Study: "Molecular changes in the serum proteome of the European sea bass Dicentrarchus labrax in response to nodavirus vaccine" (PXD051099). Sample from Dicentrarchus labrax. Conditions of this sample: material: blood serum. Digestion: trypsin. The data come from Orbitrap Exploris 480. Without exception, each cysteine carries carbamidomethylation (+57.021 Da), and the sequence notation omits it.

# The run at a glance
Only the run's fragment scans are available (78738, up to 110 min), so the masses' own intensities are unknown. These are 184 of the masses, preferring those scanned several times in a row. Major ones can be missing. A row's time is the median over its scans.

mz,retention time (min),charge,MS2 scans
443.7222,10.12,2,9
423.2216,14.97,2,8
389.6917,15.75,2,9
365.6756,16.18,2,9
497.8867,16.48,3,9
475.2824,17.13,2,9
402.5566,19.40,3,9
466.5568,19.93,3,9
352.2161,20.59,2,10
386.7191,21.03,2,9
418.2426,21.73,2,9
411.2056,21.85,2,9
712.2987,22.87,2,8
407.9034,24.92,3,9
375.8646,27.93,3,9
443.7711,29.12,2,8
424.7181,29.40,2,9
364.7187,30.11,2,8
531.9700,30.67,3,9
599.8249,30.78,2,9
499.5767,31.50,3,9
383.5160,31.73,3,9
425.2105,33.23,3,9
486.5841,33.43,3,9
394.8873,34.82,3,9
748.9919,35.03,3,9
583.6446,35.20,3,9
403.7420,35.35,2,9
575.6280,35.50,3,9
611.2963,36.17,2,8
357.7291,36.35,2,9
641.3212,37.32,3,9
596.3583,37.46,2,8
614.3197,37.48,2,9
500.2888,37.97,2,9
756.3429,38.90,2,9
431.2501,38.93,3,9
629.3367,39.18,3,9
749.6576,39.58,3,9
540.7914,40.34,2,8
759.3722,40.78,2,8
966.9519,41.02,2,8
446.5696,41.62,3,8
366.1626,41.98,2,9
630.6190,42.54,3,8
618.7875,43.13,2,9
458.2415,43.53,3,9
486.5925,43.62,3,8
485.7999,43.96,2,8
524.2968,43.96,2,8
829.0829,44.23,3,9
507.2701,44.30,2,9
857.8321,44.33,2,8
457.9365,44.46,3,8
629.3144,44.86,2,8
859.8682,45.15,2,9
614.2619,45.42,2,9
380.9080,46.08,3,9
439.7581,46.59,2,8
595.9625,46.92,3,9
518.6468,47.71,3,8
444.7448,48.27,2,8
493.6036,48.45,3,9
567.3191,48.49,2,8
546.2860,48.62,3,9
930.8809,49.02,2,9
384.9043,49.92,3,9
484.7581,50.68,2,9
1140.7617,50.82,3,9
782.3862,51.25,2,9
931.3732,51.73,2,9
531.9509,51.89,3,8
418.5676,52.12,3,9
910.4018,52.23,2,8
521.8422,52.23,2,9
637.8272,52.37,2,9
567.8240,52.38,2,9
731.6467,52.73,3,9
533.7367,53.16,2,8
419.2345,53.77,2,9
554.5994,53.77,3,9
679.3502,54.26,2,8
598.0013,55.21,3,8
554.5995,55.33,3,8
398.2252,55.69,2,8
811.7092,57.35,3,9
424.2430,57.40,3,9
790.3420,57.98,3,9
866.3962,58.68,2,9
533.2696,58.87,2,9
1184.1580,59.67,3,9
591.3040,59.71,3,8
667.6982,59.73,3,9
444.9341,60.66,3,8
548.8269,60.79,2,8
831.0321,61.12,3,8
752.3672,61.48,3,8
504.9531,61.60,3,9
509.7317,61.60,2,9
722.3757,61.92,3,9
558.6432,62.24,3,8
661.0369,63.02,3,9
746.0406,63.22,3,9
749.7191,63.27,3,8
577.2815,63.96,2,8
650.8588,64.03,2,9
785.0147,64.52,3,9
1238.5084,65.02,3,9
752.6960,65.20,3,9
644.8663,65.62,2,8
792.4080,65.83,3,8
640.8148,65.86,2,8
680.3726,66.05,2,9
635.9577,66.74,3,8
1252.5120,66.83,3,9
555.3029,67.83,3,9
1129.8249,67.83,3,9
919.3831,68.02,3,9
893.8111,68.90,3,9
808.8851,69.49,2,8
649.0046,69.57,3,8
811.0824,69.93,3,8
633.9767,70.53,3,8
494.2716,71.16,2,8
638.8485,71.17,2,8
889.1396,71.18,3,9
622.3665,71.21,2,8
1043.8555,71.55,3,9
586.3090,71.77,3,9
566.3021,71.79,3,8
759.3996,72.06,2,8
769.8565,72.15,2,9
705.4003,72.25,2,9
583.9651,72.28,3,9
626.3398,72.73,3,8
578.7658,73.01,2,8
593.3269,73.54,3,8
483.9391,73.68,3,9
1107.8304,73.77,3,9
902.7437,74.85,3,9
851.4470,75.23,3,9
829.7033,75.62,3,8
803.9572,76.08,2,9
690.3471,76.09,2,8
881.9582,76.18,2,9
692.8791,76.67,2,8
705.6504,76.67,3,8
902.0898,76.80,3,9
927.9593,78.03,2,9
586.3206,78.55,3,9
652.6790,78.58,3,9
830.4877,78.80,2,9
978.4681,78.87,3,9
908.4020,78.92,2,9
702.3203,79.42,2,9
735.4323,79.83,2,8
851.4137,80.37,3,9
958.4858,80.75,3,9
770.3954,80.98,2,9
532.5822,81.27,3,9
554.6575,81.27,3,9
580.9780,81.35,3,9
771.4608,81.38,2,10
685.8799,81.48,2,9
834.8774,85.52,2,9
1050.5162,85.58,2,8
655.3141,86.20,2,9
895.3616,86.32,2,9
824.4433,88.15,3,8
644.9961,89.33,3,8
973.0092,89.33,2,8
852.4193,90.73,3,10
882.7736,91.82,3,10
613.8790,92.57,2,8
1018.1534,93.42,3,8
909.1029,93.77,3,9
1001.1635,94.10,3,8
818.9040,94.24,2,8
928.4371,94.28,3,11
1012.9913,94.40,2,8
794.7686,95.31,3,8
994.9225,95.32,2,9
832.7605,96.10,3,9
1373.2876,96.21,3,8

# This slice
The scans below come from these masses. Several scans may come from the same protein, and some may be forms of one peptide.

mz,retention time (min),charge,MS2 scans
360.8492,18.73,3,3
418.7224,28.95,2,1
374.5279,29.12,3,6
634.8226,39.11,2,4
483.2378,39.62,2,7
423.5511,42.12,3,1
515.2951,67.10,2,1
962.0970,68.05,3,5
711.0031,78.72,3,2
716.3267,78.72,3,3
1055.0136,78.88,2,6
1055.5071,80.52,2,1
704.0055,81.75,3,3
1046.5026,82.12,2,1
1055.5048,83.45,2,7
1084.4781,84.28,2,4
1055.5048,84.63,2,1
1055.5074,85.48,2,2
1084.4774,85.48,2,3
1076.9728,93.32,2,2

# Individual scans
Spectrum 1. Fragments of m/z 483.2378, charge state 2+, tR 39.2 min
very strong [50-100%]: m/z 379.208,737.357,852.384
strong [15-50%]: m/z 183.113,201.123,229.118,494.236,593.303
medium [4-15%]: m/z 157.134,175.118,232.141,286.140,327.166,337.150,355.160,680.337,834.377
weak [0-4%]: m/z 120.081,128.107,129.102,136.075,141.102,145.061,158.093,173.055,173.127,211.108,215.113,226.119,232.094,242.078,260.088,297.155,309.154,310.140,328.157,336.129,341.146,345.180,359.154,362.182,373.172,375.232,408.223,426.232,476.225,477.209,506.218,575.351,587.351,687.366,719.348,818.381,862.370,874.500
Assignments:
175.118,y(1)
232.141,y(2)
379.208,y(3)
494.236,y(4)
593.303,y(5)
297.155,y(5) 2+
680.337,y(6)
737.357,y(7)
852.384,y(8)
229.118,b(2)
286.140,b(3)
373.172,b(4)
158.093,y(1)-NH3
215.113,y(2)-NH3
362.182,y(3)-NH3
476.225,y(4)-H2O
477.209,y(4)-NH3
719.348,y(7)-H2O
834.377,y(8)-H2O
211.108,b(2)-H2O
355.160,b(4)-H2O
201.123,a(2)
345.180,a(4)
145.061,int GS
173.055,int DG
242.078,int DGS-H2O
260.088,int DGS
359.154,int DGSV
120.081,Imm-F
Candidates, best first: {"LDGSVDFGR": "near certain"}
Protein: Fibrinogen beta chain (fgb, A0A8C4DSN1)

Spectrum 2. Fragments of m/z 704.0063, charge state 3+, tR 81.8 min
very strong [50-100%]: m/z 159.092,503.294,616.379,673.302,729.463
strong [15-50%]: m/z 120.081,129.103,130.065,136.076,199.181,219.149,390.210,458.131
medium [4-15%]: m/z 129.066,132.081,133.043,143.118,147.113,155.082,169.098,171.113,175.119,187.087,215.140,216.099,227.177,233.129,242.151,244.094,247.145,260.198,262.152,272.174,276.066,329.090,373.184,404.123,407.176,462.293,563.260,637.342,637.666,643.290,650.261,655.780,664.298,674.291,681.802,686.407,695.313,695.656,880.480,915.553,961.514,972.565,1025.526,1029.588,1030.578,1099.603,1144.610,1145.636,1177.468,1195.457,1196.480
Assignments:
175.119,y(1)
262.152,y(2)
390.210,y(3)
503.294,y(4)
616.379,y(5)
729.463,y(6)
915.553,y(7)
972.565,y(8)
1029.588,y(9)
1144.610,y(10)
247.145,b(2)
407.176,b(3)
650.261,b(5)
373.184,y(3)-NH3
1177.468,b(11)-H2O
219.149,a(2)
199.181,int LL-CO
216.099,int QS
227.177,int LL
242.151,int IQ
244.094,int DQ
276.066,int CD
404.123,int CDQ
120.081,Imm-F
133.043,Imm-C(cam)
159.092,Imm-W
Candidates, best first: {"VFCDQSTQN[Deamidated]GGWLLIQSR": "near certain"}
Protein: Fibrinogen beta chain (fgb, A0A8C4DSN1)

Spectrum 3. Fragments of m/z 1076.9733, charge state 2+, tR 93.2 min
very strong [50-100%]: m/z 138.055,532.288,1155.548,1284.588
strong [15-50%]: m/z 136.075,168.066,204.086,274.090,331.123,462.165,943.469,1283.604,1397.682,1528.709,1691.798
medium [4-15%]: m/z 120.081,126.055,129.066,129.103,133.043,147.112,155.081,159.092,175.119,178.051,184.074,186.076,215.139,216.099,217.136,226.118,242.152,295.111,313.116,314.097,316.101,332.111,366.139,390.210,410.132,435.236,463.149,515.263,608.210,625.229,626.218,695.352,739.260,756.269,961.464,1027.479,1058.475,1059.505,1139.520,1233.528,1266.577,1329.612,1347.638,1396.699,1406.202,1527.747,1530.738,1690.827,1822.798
Assignments:
175.119,y(1)
435.236,y(3)
532.288,y(4)
695.352,y(5)
943.469,y(7)
1155.548,y(9)
1284.588,y(10)
1397.682,y(11)
1528.709,y(12)
331.123,b(3)
462.165,b(4)
625.229,b(5)
756.269,b(6)
515.263,y(4)-NH3
1266.577,y(10)-H2O
313.116,b(3)-H2O
314.097,b(3)-NH3
216.099,int SQ
295.111,int MY
120.081,Imm-F
136.075,Imm-Y
Candidates, best first: {"DSQMYMIQ[Deamidated]PDTFYPPYR": "near certain"}
Protein: Fibrinogen beta chain (fgb, A0A8C4DSN1)

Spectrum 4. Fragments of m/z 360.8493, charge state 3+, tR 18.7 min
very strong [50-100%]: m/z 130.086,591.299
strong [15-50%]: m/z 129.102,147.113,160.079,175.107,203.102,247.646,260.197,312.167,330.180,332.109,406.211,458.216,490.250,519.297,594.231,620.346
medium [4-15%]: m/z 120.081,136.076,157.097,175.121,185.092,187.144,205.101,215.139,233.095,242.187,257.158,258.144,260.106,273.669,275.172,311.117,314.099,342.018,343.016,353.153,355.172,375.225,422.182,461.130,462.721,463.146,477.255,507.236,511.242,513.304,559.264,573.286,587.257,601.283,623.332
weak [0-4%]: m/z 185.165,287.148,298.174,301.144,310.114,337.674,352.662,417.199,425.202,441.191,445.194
Assignments:
175.121,y(1)
247.646,y(3) 2+
623.332,y(4)
312.167,y(4) 2+
462.721,y(6) 2+
458.216,b(3)
587.257,b(4)
477.255,y(3)-NH3
441.191,b(3)-NH3
559.264,a(4)
355.172,parent-NH3 3+
136.076,Imm-Y
Candidates, best first: {"RWDEYRR": "toss-up"}
Protein: Fibrinogen beta chain (fgb, A0A8C4DSN1), if the peptide is right

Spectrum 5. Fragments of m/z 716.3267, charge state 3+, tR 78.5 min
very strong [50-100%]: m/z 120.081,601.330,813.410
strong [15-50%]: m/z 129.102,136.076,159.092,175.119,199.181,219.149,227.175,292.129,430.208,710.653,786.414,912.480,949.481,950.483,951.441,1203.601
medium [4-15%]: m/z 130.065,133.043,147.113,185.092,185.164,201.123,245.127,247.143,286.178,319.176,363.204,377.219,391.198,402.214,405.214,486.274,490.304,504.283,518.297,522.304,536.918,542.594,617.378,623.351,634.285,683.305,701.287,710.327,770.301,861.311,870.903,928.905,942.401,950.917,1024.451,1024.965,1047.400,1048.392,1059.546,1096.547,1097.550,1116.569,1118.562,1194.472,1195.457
Assignments: none made
Candidates, best first: not identified

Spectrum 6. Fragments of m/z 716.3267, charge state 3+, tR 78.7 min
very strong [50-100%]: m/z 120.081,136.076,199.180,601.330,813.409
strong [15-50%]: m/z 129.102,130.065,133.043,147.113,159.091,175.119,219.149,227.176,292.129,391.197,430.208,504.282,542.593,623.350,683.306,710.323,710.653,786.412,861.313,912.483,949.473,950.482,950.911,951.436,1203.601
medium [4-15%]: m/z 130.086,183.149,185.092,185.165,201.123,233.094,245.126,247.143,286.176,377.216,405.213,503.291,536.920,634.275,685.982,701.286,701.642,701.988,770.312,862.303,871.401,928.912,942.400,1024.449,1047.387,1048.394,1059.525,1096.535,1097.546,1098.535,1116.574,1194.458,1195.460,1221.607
Assignments: none made
Candidates, best first: unknown

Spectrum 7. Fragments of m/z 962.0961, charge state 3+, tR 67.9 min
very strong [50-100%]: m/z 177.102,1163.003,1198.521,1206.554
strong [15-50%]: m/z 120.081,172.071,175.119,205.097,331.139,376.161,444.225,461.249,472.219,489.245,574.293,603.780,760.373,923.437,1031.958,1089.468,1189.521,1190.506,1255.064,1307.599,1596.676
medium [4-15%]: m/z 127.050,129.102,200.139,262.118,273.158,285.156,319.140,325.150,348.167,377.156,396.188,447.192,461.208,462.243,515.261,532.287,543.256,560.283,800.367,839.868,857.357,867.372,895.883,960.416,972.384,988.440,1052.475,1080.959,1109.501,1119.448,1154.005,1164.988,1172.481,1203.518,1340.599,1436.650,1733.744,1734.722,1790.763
Assignments:
175.119,y(1)
461.208,y(4)
574.293,y(5)
760.373,y(6)
923.437,y(7)
1052.475,y(8)
1109.501,y(9)
1206.554,y(10)
603.780,y(10) 2+
1307.599,y(11)
1436.650,y(12)
1596.676,y(13)
1733.744,y(14)
867.372,y(14) 2+
1790.763,y(15)
895.883,y(15) 2+
988.440,y(17) 2+
1031.958,y(18) 2+
1089.468,y(19) 2+
1163.003,y(20) 2+
1198.521,y(21) 2+
1255.064,y(22) 2+
1340.599,y(24) 2+
205.097,b(2)
262.118,b(3)
376.161,b(4)
489.245,b(5)
560.283,b(6)
839.868,b(16) 2+
1189.521,y(10)-NH3
1080.959,y(19)-NH3 2+
1154.005,y(20)-H2O 2+
472.219,b(5)-NH3
543.256,b(6)-NH3
177.102,a(2)
348.167,a(4)
461.249,a(5)
532.287,a(6)
172.071,int GN
273.158,int SGK
285.156,int GNI
319.140,int FGN
120.081,Imm-F
Candidates, best first: {"GFGNIAFDSGKGHCETPGEYWLGNDR": "near certain"}
Protein: Fibrinogen beta chain (fgb, A0A8C4DSN1)

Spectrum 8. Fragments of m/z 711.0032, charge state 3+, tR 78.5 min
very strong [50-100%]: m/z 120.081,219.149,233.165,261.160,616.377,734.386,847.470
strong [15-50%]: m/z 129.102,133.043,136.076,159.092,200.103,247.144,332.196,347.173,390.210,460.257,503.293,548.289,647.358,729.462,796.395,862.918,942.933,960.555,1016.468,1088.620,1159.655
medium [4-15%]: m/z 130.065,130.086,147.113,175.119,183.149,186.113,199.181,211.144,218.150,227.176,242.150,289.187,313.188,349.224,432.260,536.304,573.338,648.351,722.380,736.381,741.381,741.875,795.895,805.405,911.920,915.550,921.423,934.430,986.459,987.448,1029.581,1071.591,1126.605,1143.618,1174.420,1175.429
Assignments: none made
Candidates, best first: none found

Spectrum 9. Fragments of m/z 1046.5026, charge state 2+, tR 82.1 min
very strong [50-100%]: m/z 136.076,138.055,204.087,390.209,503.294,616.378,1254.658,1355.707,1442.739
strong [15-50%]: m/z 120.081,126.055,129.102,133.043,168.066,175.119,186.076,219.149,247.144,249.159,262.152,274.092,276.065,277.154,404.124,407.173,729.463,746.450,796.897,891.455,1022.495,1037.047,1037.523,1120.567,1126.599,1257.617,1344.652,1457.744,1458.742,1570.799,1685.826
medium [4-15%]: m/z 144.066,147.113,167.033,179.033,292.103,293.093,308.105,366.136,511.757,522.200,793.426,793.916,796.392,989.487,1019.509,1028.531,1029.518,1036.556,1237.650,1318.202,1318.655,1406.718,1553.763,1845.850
Relative to scan 2, this peptide measures about 18.01 Da lighter. Recurring here: that scan's b(2), b(3), y(1), y(2), y(3), y(4), y(5) and y(6). Moved by the same mass: scan 2's y(10) to 1126.599.
Assignments:
175.119,y(1)
262.152,y(2)
390.209,y(3)
503.294,y(4)
616.378,y(5)
729.463,y(6)
1126.599,y(10)
1254.658,y(11)
1355.707,y(12)
1442.739,y(13)
1570.799,y(14)
1685.826,y(15)
1845.850,y(16)
247.144,b(2)
407.173,b(3)
522.200,b(4)
1553.763,y(14)-NH3
219.149,a(2)
276.065,int CD
308.105,int FC
404.124,int CDQ
120.081,Imm-F
133.043,Imm-C(cam)
Candidates, best first: {"VFCDQSTQN[Ammonia-loss]GGWLLIQSR": "likely"}
Protein: Fibrinogen beta chain (fgb, A0A8C4DSN1), if the peptide is right

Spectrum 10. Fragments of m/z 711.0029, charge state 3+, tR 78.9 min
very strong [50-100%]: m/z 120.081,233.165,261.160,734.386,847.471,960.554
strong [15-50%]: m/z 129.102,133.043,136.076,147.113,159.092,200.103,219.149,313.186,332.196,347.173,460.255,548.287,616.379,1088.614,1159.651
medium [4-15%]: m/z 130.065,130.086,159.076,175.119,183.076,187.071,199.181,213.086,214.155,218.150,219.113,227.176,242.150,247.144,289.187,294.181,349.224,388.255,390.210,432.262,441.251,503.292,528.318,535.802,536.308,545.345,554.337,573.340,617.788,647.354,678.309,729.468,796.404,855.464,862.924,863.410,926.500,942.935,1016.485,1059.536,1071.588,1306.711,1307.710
Assignments:
175.119,y(1)
390.210,y(3)
503.292,y(4)
616.379,y(5)
729.468,y(6)
862.924,y(15) 2+
942.935,y(16) 2+
1016.485,y(17) 2+
247.144,b(2)
219.149,a(2)
120.081,Imm-F
133.043,Imm-C(cam)
159.092,Imm-W
Candidates, best first: {"VFCDQSTQNGGWLLIQSR with a sodium ion in place of a proton (+21.982 Da); the site is not settled": "toss-up"}
Protein: Fibrinogen beta chain (fgb, A0A8C4DSN1), if the peptide is right

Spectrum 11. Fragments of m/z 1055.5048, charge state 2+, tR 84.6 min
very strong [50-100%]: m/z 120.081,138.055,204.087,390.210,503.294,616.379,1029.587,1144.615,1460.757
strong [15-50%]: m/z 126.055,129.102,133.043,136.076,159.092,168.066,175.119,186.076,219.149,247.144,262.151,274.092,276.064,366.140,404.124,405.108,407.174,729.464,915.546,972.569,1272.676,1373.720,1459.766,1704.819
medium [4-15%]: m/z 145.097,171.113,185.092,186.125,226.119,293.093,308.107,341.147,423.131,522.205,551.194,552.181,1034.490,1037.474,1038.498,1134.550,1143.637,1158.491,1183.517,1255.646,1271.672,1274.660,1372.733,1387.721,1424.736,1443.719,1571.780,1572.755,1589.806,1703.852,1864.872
The same neutral mass as scan 2, in a different charge state, but 3 min later. The peaks in common include that scan's y(3), y(4), y(5), y(6), y(7), y(8), y(9) and y(10).
Assignments:
175.119,y(1)
262.151,y(2)
390.210,y(3)
503.294,y(4)
616.379,y(5)
729.464,y(6)
915.546,y(7)
972.569,y(8)
1029.587,y(9)
1144.615,y(10)
1272.676,y(11)
1373.720,y(12)
1460.757,y(13)
1703.852,y(15)
247.144,b(2)
407.174,b(3)
522.205,b(4)
1255.646,y(11)-NH3
1443.719,y(13)-NH3
1571.780,y(14)-NH3
219.149,a(2)
276.064,int CD
308.107,int FC
404.124,int CDQ
423.131,int FCD
551.194,int FCDQ
120.081,Imm-F
133.043,Imm-C(cam)
159.092,Imm-W
Candidates, best first: {"VFCDQSTQN[Deamidated]GGWLLIQSR": "near certain"}
Protein: Fibrinogen beta chain (fgb, A0A8C4DSN1)

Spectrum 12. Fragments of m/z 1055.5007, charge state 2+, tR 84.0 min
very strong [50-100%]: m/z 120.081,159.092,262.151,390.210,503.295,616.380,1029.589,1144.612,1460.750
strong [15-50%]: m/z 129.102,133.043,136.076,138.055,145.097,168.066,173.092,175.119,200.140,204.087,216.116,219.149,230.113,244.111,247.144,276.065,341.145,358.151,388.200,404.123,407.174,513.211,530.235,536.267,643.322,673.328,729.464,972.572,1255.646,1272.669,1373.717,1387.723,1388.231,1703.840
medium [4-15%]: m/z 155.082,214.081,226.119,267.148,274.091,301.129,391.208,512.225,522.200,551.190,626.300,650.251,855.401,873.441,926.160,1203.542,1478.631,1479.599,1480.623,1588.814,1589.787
Same precursor as scan 11. The peaks in common include scan 11's y(6), y(8), y(9), y(10), y(11), y(12), y(13) and y(15).
Assignments:
175.119,y(1)
262.151,y(2)
390.210,y(3)
503.295,y(4)
616.380,y(5)
729.464,y(6)
972.572,y(8)
1029.589,y(9)
1144.612,y(10)
1272.669,y(11)
1373.717,y(12)
1460.750,y(13)
1588.814,y(14)
1703.840,y(15)
247.144,b(2)
407.174,b(3)
522.200,b(4)
1255.646,y(11)-NH3
219.149,a(2)
230.113,int TQ
276.065,int CD
301.129,int GGW
404.123,int CDQ
551.190,int FCDQ
120.081,Imm-F
133.043,Imm-C(cam)
159.092,Imm-W
Candidates, best first: {"VFCDQSTQN[Deamidated]GGWLLIQSR": "near certain"}
Protein: Fibrinogen beta chain (fgb, A0A8C4DSN1)

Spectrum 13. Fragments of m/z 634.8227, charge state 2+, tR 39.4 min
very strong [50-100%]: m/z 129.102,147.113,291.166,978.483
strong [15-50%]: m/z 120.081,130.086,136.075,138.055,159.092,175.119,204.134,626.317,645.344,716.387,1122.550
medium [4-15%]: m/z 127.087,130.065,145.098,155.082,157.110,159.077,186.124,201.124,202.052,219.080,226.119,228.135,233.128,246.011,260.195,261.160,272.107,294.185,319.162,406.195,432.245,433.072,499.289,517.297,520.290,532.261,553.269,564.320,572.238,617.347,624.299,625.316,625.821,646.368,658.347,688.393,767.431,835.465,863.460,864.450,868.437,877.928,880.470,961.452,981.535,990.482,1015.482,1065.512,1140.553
Assignments:
147.113,y(1)
204.134,y(2)
291.166,y(3)
406.195,y(4)
553.269,y(5)
624.299,y(6)
532.261,b(5)
645.344,b(6)
716.387,b(7)
863.460,b(8)
978.483,b(9)
1065.512,b(10)
1122.550,b(11)
129.102,y(1)-H2O
130.086,y(1)-NH3
186.124,y(2)-H2O
961.452,b(9)-NH3
688.393,a(7)
625.821,parent-H2O 2+
626.317,parent-NH3 2+
228.135,int NI
120.081,Imm-F
Candidates, best first: {"RGFGNIAFDSGK": "near certain"}
Protein: Fibrinogen beta chain (fgb, A0A8C4DSN1)

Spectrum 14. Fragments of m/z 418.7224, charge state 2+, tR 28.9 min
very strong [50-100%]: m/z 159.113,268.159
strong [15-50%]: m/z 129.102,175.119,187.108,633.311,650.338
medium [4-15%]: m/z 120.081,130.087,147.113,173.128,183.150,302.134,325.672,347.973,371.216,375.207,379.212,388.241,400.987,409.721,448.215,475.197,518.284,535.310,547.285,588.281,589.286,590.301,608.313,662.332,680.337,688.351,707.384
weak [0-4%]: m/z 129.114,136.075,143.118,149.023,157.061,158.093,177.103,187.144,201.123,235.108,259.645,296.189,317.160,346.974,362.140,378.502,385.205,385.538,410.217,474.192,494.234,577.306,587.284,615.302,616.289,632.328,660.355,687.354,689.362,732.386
Assignments:
175.119,y(1)
388.241,y(3)
535.310,y(4)
268.159,y(4) 2+
650.338,y(5)
325.672,y(5) 2+
375.207,y(6) 2+
187.108,b(2)
302.134,b(3)
662.332,b(6)
158.093,y(1)-NH3
371.216,y(3)-NH3
518.284,y(4)-NH3
259.645,y(4)-NH3 2+
632.328,y(5)-H2O
633.311,y(5)-NH3
317.160,y(5)-NH3 2+
732.386,y(6)-NH3
159.113,a(2)
409.721,parent-H2O 2+
120.081,Imm-F
129.114,Imm-R
Candidates, best first: {"SVDFGRR": "near certain"}
Protein: Fibrinogen beta chain (fgb, A0A8C4DSN1)

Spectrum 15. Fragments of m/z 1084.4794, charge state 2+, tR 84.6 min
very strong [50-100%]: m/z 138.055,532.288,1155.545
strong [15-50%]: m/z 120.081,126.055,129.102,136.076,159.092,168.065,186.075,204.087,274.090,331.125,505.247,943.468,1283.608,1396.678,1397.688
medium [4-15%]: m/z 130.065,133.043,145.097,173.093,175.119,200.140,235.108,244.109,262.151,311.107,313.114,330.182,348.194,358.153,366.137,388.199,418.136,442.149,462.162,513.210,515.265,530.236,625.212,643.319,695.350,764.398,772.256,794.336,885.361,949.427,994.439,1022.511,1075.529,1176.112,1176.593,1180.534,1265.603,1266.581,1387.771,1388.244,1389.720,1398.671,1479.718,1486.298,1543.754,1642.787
Compared with scan 3, this peptide measures about 15.01 Da heavier. The peaks in common include scan 3's b(3), b(4), y(1), y(4), y(5), y(7) and y(9).
Assignments:
175.119,y(1)
532.288,y(4)
695.350,y(5)
943.468,y(7)
1155.545,y(9)
1283.608,y(10)
1396.678,y(11)
331.125,b(3)
462.162,b(4)
772.256,b(6)
515.265,y(4)-NH3
1265.603,y(10)-H2O
1266.581,y(10)-NH3
1479.718,y(12)-CH4SO
1642.787,y(13)-CH4SO
313.114,b(3)-H2O
311.107,int YM[Oxidation]
442.149,int MYM[Oxidation]
505.247,int FYPP
120.081,Imm-F
136.076,Imm-Y
1397.688,y(11) iso1
Candidates, best first: {"DSQMYM[Oxidation]IQPDTFYPPYR": "toss-up", "DSQM[Oxidation]YMIQPDTFYPPYR": "toss-up"}
Protein: Fibrinogen beta chain (fgb, A0A8C4DSN1)

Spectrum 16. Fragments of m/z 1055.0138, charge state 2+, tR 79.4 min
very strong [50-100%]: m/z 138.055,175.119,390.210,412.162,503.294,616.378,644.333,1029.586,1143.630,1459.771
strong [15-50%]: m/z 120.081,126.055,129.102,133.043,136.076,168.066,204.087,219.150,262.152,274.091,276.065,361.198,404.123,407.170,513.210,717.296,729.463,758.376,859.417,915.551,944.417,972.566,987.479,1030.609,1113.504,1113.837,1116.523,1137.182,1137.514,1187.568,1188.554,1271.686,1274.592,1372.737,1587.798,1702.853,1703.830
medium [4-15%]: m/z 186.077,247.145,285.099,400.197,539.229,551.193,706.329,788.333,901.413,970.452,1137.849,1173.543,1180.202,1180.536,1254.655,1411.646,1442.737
Compared with scan 12, the neutral mass is about 0.97 Da lighter. Shared peaks include that scan's y(1), y(2), y(3), y(4), y(5), y(6), y(8) and y(9). Shifted by that mass: scan 12's y(10) to 1143.630, y(11) to 1271.686, y(12) to 1372.737, y(13) to 1459.771, y(15) to 1702.853.
Assignments:
175.119,y(1)
262.152,y(2)
390.210,y(3)
503.294,y(4)
616.378,y(5)
729.463,y(6)
972.566,y(8)
1029.586,y(9)
1143.630,y(10)
1271.686,y(11)
1372.737,y(12)
1459.771,y(13)
1702.853,y(15)
247.145,b(2)
1254.655,y(11)-NH3
1442.737,y(13)-NH3
219.150,a(2)
276.065,int CD
404.123,int CDQ
551.193,int FCDQ
120.081,Imm-F
133.043,Imm-C(cam)
Candidates, best first: {"VFCDQSTQNGGWLLIQSR": "near certain"}
Protein: Fibrinogen beta chain (fgb, A0A8C4DSN1)

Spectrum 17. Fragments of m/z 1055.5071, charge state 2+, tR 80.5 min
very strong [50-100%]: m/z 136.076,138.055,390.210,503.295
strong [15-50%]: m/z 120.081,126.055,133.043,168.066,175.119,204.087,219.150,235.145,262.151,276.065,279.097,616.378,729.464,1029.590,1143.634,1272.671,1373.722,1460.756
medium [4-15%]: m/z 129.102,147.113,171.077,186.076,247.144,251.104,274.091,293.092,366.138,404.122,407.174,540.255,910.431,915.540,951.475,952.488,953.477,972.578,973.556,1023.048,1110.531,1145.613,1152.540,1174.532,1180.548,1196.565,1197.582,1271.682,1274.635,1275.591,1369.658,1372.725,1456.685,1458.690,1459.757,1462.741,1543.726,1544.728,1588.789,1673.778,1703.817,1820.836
The same neutral mass as scan 2, in a different charge state. A modification may sit on another residue here, which would move the fragments between the two sites. Shared peaks include that scan's y(1), y(2), y(3), y(4), y(5), y(6), y(7) and y(9).
Assignments:
175.119,y(1)
262.151,y(2)
390.210,y(3)
503.295,y(4)
616.378,y(5)
729.464,y(6)
915.540,y(7)
1029.590,y(9)
1143.634,y(10)
1272.671,y(11)
1373.722,y(12)
1460.756,y(13)
1588.789,y(14)
1703.817,y(15)
247.144,b(2)
407.174,b(3)
219.150,a(2)
276.065,int CD
404.122,int CDQ
120.081,Imm-F
133.043,Imm-C(cam)
Candidates, best first: {"VFCDQSTQ[Deamidated]NGGWLLIQSR": "very likely"}
Protein: Fibrinogen beta chain (fgb, A0A8C4DSN1)

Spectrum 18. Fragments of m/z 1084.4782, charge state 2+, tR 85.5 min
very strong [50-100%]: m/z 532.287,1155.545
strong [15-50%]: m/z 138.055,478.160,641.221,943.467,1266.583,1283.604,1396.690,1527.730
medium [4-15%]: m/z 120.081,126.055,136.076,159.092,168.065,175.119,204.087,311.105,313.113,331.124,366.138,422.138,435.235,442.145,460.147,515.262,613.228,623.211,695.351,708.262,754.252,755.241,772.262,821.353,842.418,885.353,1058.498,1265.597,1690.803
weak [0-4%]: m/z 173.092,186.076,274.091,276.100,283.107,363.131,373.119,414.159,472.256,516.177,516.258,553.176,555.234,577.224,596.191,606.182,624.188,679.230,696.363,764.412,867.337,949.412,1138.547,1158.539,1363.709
Relative to scan 3, this peptide measures about 15.01 Da heavier. Recurring here: scan 3's b(3), y(1), y(3), y(4), y(5), y(7) and y(9).
Assignments:
175.119,y(1)
435.235,y(3)
532.287,y(4)
695.351,y(5)
842.418,y(6)
943.467,y(7)
1058.498,y(8)
1155.545,y(9)
1283.604,y(10)
1396.690,y(11)
1527.730,y(12)
1690.803,y(13)
331.124,b(3)
478.160,b(4)
641.221,b(5)
772.262,b(6)
885.353,b(7)
515.262,y(4)-NH3
1265.597,y(10)-H2O
1266.583,y(10)-NH3
313.113,b(3)-H2O
414.159,b(4)-CH4SO
460.147,b(4)-H2O
577.224,b(5)-CH4SO
623.211,b(5)-H2O
708.262,b(6)-CH4SO
754.252,b(6)-H2O
755.241,b(6)-NH3
821.353,b(7)-CH4SO
867.337,b(7)-H2O
949.412,b(8)-CH4SO
613.228,a(5)
276.100,int QM[Oxidation]
311.105,int M[Oxidation]Y
363.131,int SQM[Oxidation]
442.145,int M[Oxidation]YM
555.234,int M[Oxidation]YMI
120.081,Imm-F
136.076,Imm-Y
Candidates, best first: {"DSQM[Oxidation]YMIQPDTFYPPYR": "near certain"}
Protein: Fibrinogen beta chain (fgb, A0A8C4DSN1)

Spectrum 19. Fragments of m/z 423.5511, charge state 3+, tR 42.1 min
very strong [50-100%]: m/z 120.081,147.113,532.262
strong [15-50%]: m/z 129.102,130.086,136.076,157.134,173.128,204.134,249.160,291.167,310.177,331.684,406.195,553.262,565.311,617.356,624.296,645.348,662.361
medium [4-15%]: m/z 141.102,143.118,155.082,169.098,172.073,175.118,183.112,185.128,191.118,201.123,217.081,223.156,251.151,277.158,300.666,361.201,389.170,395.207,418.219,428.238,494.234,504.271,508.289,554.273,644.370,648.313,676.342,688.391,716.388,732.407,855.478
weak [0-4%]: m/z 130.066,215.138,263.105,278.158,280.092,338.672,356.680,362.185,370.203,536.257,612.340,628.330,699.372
The same neutral mass as scan 13, in a different charge state, but 3 min later. Shared peaks include scan 13's b(6), b(7), y(1), y(2), y(3), y(4), y(5) and y(6).
Assignments:
147.113,y(1)
204.134,y(2)
291.167,y(3)
406.195,y(4)
553.262,y(5)
624.296,y(6)
361.201,b(3)
418.219,b(4)
532.262,b(5)
645.348,b(6)
716.388,b(7)
129.102,y(1)-H2O
130.086,y(1)-NH3
389.170,y(4)-NH3
504.271,a(5)
617.356,a(6)
688.391,a(7)
157.134,int IA-CO
172.073,int GN
185.128,int IA
120.081,Imm-F
Candidates, best first: {"RGFGNIAFDSGK": "near certain"}
Protein: Fibrinogen beta chain (fgb, A0A8C4DSN1)

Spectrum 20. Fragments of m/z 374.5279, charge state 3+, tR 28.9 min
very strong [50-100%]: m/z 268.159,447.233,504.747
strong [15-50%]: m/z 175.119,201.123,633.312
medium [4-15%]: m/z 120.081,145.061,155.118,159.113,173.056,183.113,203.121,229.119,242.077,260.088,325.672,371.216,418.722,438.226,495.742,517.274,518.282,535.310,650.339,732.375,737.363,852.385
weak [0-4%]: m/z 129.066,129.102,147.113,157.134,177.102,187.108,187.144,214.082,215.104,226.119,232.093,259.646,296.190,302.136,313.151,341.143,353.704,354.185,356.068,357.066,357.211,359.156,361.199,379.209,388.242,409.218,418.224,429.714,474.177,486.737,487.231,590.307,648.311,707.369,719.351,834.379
Against scan 1, this peptide measures about 156.10 Da heavier. Shared peaks include that scan's b(2) and y(1). Moved by the same mass: scan 1's y(2) to 388.242 (y(3) here), y(3) to 535.310 (y(4) here), y(4) to 650.339 (y(5) here).
Assignments:
175.119,y(1)
388.242,y(3)
535.310,y(4)
268.159,y(4) 2+
650.339,y(5)
325.672,y(5) 2+
418.722,y(7) 2+
447.233,y(8) 2+
504.747,y(9) 2+
229.119,b(2)
371.216,y(3)-NH3
518.282,y(4)-NH3
259.646,y(4)-NH3 2+
633.312,y(5)-NH3
732.375,y(6)-NH3
438.226,y(8)-H2O 2+
495.742,y(9)-H2O 2+
201.123,a(2)
145.061,int GS
159.113,int SV-CO
173.056,int DG
187.108,int SV
215.104,int VD
242.077,int DGS-H2O
260.088,int DGS
302.136,int SVD
359.156,int DGSV
361.199,int FGR
120.081,Imm-F
Candidates, best first: {"LDGSVDFGRR": "near certain"}
Protein: Fibrinogen beta chain (fgb, A0A8C4DSN1)

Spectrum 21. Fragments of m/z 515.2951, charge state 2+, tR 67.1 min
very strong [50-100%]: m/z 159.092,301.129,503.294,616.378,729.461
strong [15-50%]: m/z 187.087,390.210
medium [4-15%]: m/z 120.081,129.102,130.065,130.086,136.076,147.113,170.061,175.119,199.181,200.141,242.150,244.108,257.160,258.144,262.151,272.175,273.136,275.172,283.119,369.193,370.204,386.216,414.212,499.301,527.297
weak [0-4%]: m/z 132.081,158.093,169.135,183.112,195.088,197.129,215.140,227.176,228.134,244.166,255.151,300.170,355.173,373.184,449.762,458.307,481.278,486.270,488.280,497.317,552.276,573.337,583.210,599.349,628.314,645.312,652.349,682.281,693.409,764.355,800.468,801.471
Compared with scan 16, this peptide measures about 1079.44 Da lighter. Recurring here: scan 16's y(1), y(2), y(3), y(4), y(5) and y(6).
Assignments:
175.119,y(1)
262.151,y(2)
390.210,y(3)
503.294,y(4)
616.378,y(5)
729.461,y(6)
301.129,b(3)
414.212,b(4)
527.297,b(5)
158.093,y(1)-NH3
373.184,y(3)-NH3
486.270,y(4)-NH3
599.349,y(5)-NH3
449.762,y(7)-NH3 2+
283.119,b(3)-H2O
273.136,a(3)
386.216,a(4)
499.301,a(5)
199.181,int LL-CO
227.176,int LL
242.150,int IQ
244.108,int GW
272.175,int WL-CO
300.170,int WL
159.092,Imm-W
Candidates, best first: {"GGWLLIQSR": "near certain"}
Protein: Fibrinogen beta chain (fgb, A0A8C4DSN1)

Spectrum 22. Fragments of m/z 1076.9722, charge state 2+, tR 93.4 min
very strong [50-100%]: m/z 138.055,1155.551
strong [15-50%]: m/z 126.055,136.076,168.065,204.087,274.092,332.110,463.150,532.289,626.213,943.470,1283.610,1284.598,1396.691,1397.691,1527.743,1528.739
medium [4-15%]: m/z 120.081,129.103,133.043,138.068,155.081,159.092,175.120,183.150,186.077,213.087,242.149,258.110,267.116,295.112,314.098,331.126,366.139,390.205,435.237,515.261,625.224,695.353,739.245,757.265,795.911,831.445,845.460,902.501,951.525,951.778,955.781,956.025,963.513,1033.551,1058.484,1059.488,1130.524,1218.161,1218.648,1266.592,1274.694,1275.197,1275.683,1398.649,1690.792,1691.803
The same precursor as scan 3 and at about the same time. A modification may sit on another residue here, which would move the fragments between the two sites. Recurring here: scan 3's y(1), y(3), y(4), y(5), y(7) and y(9).
Assignments:
175.120,y(1)
435.237,y(3)
532.289,y(4)
695.353,y(5)
943.470,y(7)
1155.551,y(9)
1283.610,y(10)
1396.691,y(11)
1527.743,y(12)
1690.792,y(13)
332.110,b(3)
463.150,b(4)
626.213,b(5)
515.261,y(4)-NH3
1266.592,y(10)-NH3
314.098,b(3)-H2O
739.245,b(6)-H2O
213.087,int PD
242.149,int IQ
267.116,int MY-CO
295.112,int MY
120.081,Imm-F
136.076,Imm-Y
1397.691,y(11) iso1
1528.739,y(12) iso1
1691.803,y(13) iso1
Candidates, best first: {"DSQ[Deamidated]MYMIQPDTFYPPYR": "very likely"}
Protein: Fibrinogen beta chain (fgb, A0A8C4DSN1)

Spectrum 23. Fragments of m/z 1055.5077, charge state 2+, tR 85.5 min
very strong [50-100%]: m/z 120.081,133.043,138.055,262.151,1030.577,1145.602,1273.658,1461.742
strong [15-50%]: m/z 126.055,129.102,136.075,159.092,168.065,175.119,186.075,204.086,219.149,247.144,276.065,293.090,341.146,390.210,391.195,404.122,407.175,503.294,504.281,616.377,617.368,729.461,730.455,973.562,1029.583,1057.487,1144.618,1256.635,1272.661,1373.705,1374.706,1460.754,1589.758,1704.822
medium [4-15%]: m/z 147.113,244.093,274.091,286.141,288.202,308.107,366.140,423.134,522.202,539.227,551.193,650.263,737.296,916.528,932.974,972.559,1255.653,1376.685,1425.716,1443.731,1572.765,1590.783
Same precursor as scan 17, but 5 min later. A modification may sit on another residue here, which would move the fragments between the two sites. The peaks in common include scan 17's b(2), b(3), y(1), y(2), y(11), y(12) and y(13).
Assignments:
175.119,y(1)
262.151,y(2)
391.195,y(3)
504.281,y(4)
617.368,y(5)
730.455,y(6)
916.528,y(7)
973.562,y(8)
1030.577,y(9)
1144.618,y(10)
1272.661,y(11)
1373.705,y(12)
1460.754,y(13)
247.144,b(2)
407.175,b(3)
522.202,b(4)
650.263,b(5)
737.296,b(6)
1255.653,y(11)-NH3
1443.731,y(13)-NH3
219.149,a(2)
404.122,int CDQ
423.134,int FCD
551.193,int FCDQ
120.081,Imm-F
133.043,Imm-C(cam)
159.092,Imm-W
Candidates, best first: {"VFCDQSTQNGGWLLIQ[Deamidated]SR": "likely", "VFCDQSTQN[Deamidated]GGWLLIQSR": "long shot"}
Protein: Fibrinogen beta chain (fgb, A0A8C4DSN1)

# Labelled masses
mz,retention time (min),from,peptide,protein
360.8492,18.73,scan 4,RWDEYRR (only a guess),"fgb, if the peptide is right"
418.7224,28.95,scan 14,SVDFGRR,fgb
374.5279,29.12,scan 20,LDGSVDFGRR,fgb
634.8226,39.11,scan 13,RGFGNIAFDSGK,fgb
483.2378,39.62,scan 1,LDGSVDFGR,fgb
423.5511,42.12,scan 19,RGFGNIAFDSGK,fgb
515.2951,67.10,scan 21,GGWLLIQSR,fgb
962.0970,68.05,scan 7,GFGNIAFDSGKGHCETPGEYWLGNDR,fgb
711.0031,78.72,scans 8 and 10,"VFCDQSTQNGGWLLIQSR, carrying a sodium ion in place of a proton (+21.982 Da) at an undetermined site (only a guess)","fgb, if the peptide is right"
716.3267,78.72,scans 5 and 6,not assigned,-
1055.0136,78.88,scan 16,VFCDQSTQNGGWLLIQSR,fgb
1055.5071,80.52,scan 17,VFCDQSTQ[Deamidated]NGGWLLIQSR,fgb
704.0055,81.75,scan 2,VFCDQSTQN[Deamidated]GGWLLIQSR,fgb
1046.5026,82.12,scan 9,VFCDQSTQN[Ammonia-loss]GGWLLIQSR (uncertain),"fgb, if the peptide is right"
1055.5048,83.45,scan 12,VFCDQSTQN[Deamidated]GGWLLIQSR,fgb
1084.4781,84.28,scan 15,DSQMYM[Oxidation]IQPDTFYPPYR (site uncertain),fgb
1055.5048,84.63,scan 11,VFCDQSTQN[Deamidated]GGWLLIQSR,fgb
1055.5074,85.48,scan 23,VFCDQSTQNGGWLLIQ[Deamidated]SR (site uncertain),fgb
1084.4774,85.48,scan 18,DSQM[Oxidation]YMIQPDTFYPPYR,fgb
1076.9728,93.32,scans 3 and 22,DSQMYMIQ[Deamidated]PDTFYPPYR,fgb

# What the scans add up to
- Scans 1, 2, 3, 7, 11, 12, 13, 14, 15, 16, 17, 18, 19, 20, 21, 22 and 23: 8 peptides of Fibrinogen beta chain (fgb, A0A8C4DSN1). These scans cover residues 254-298 and 304-330 of its 493 residues. Scans 4, 9 and 10 may belong here too.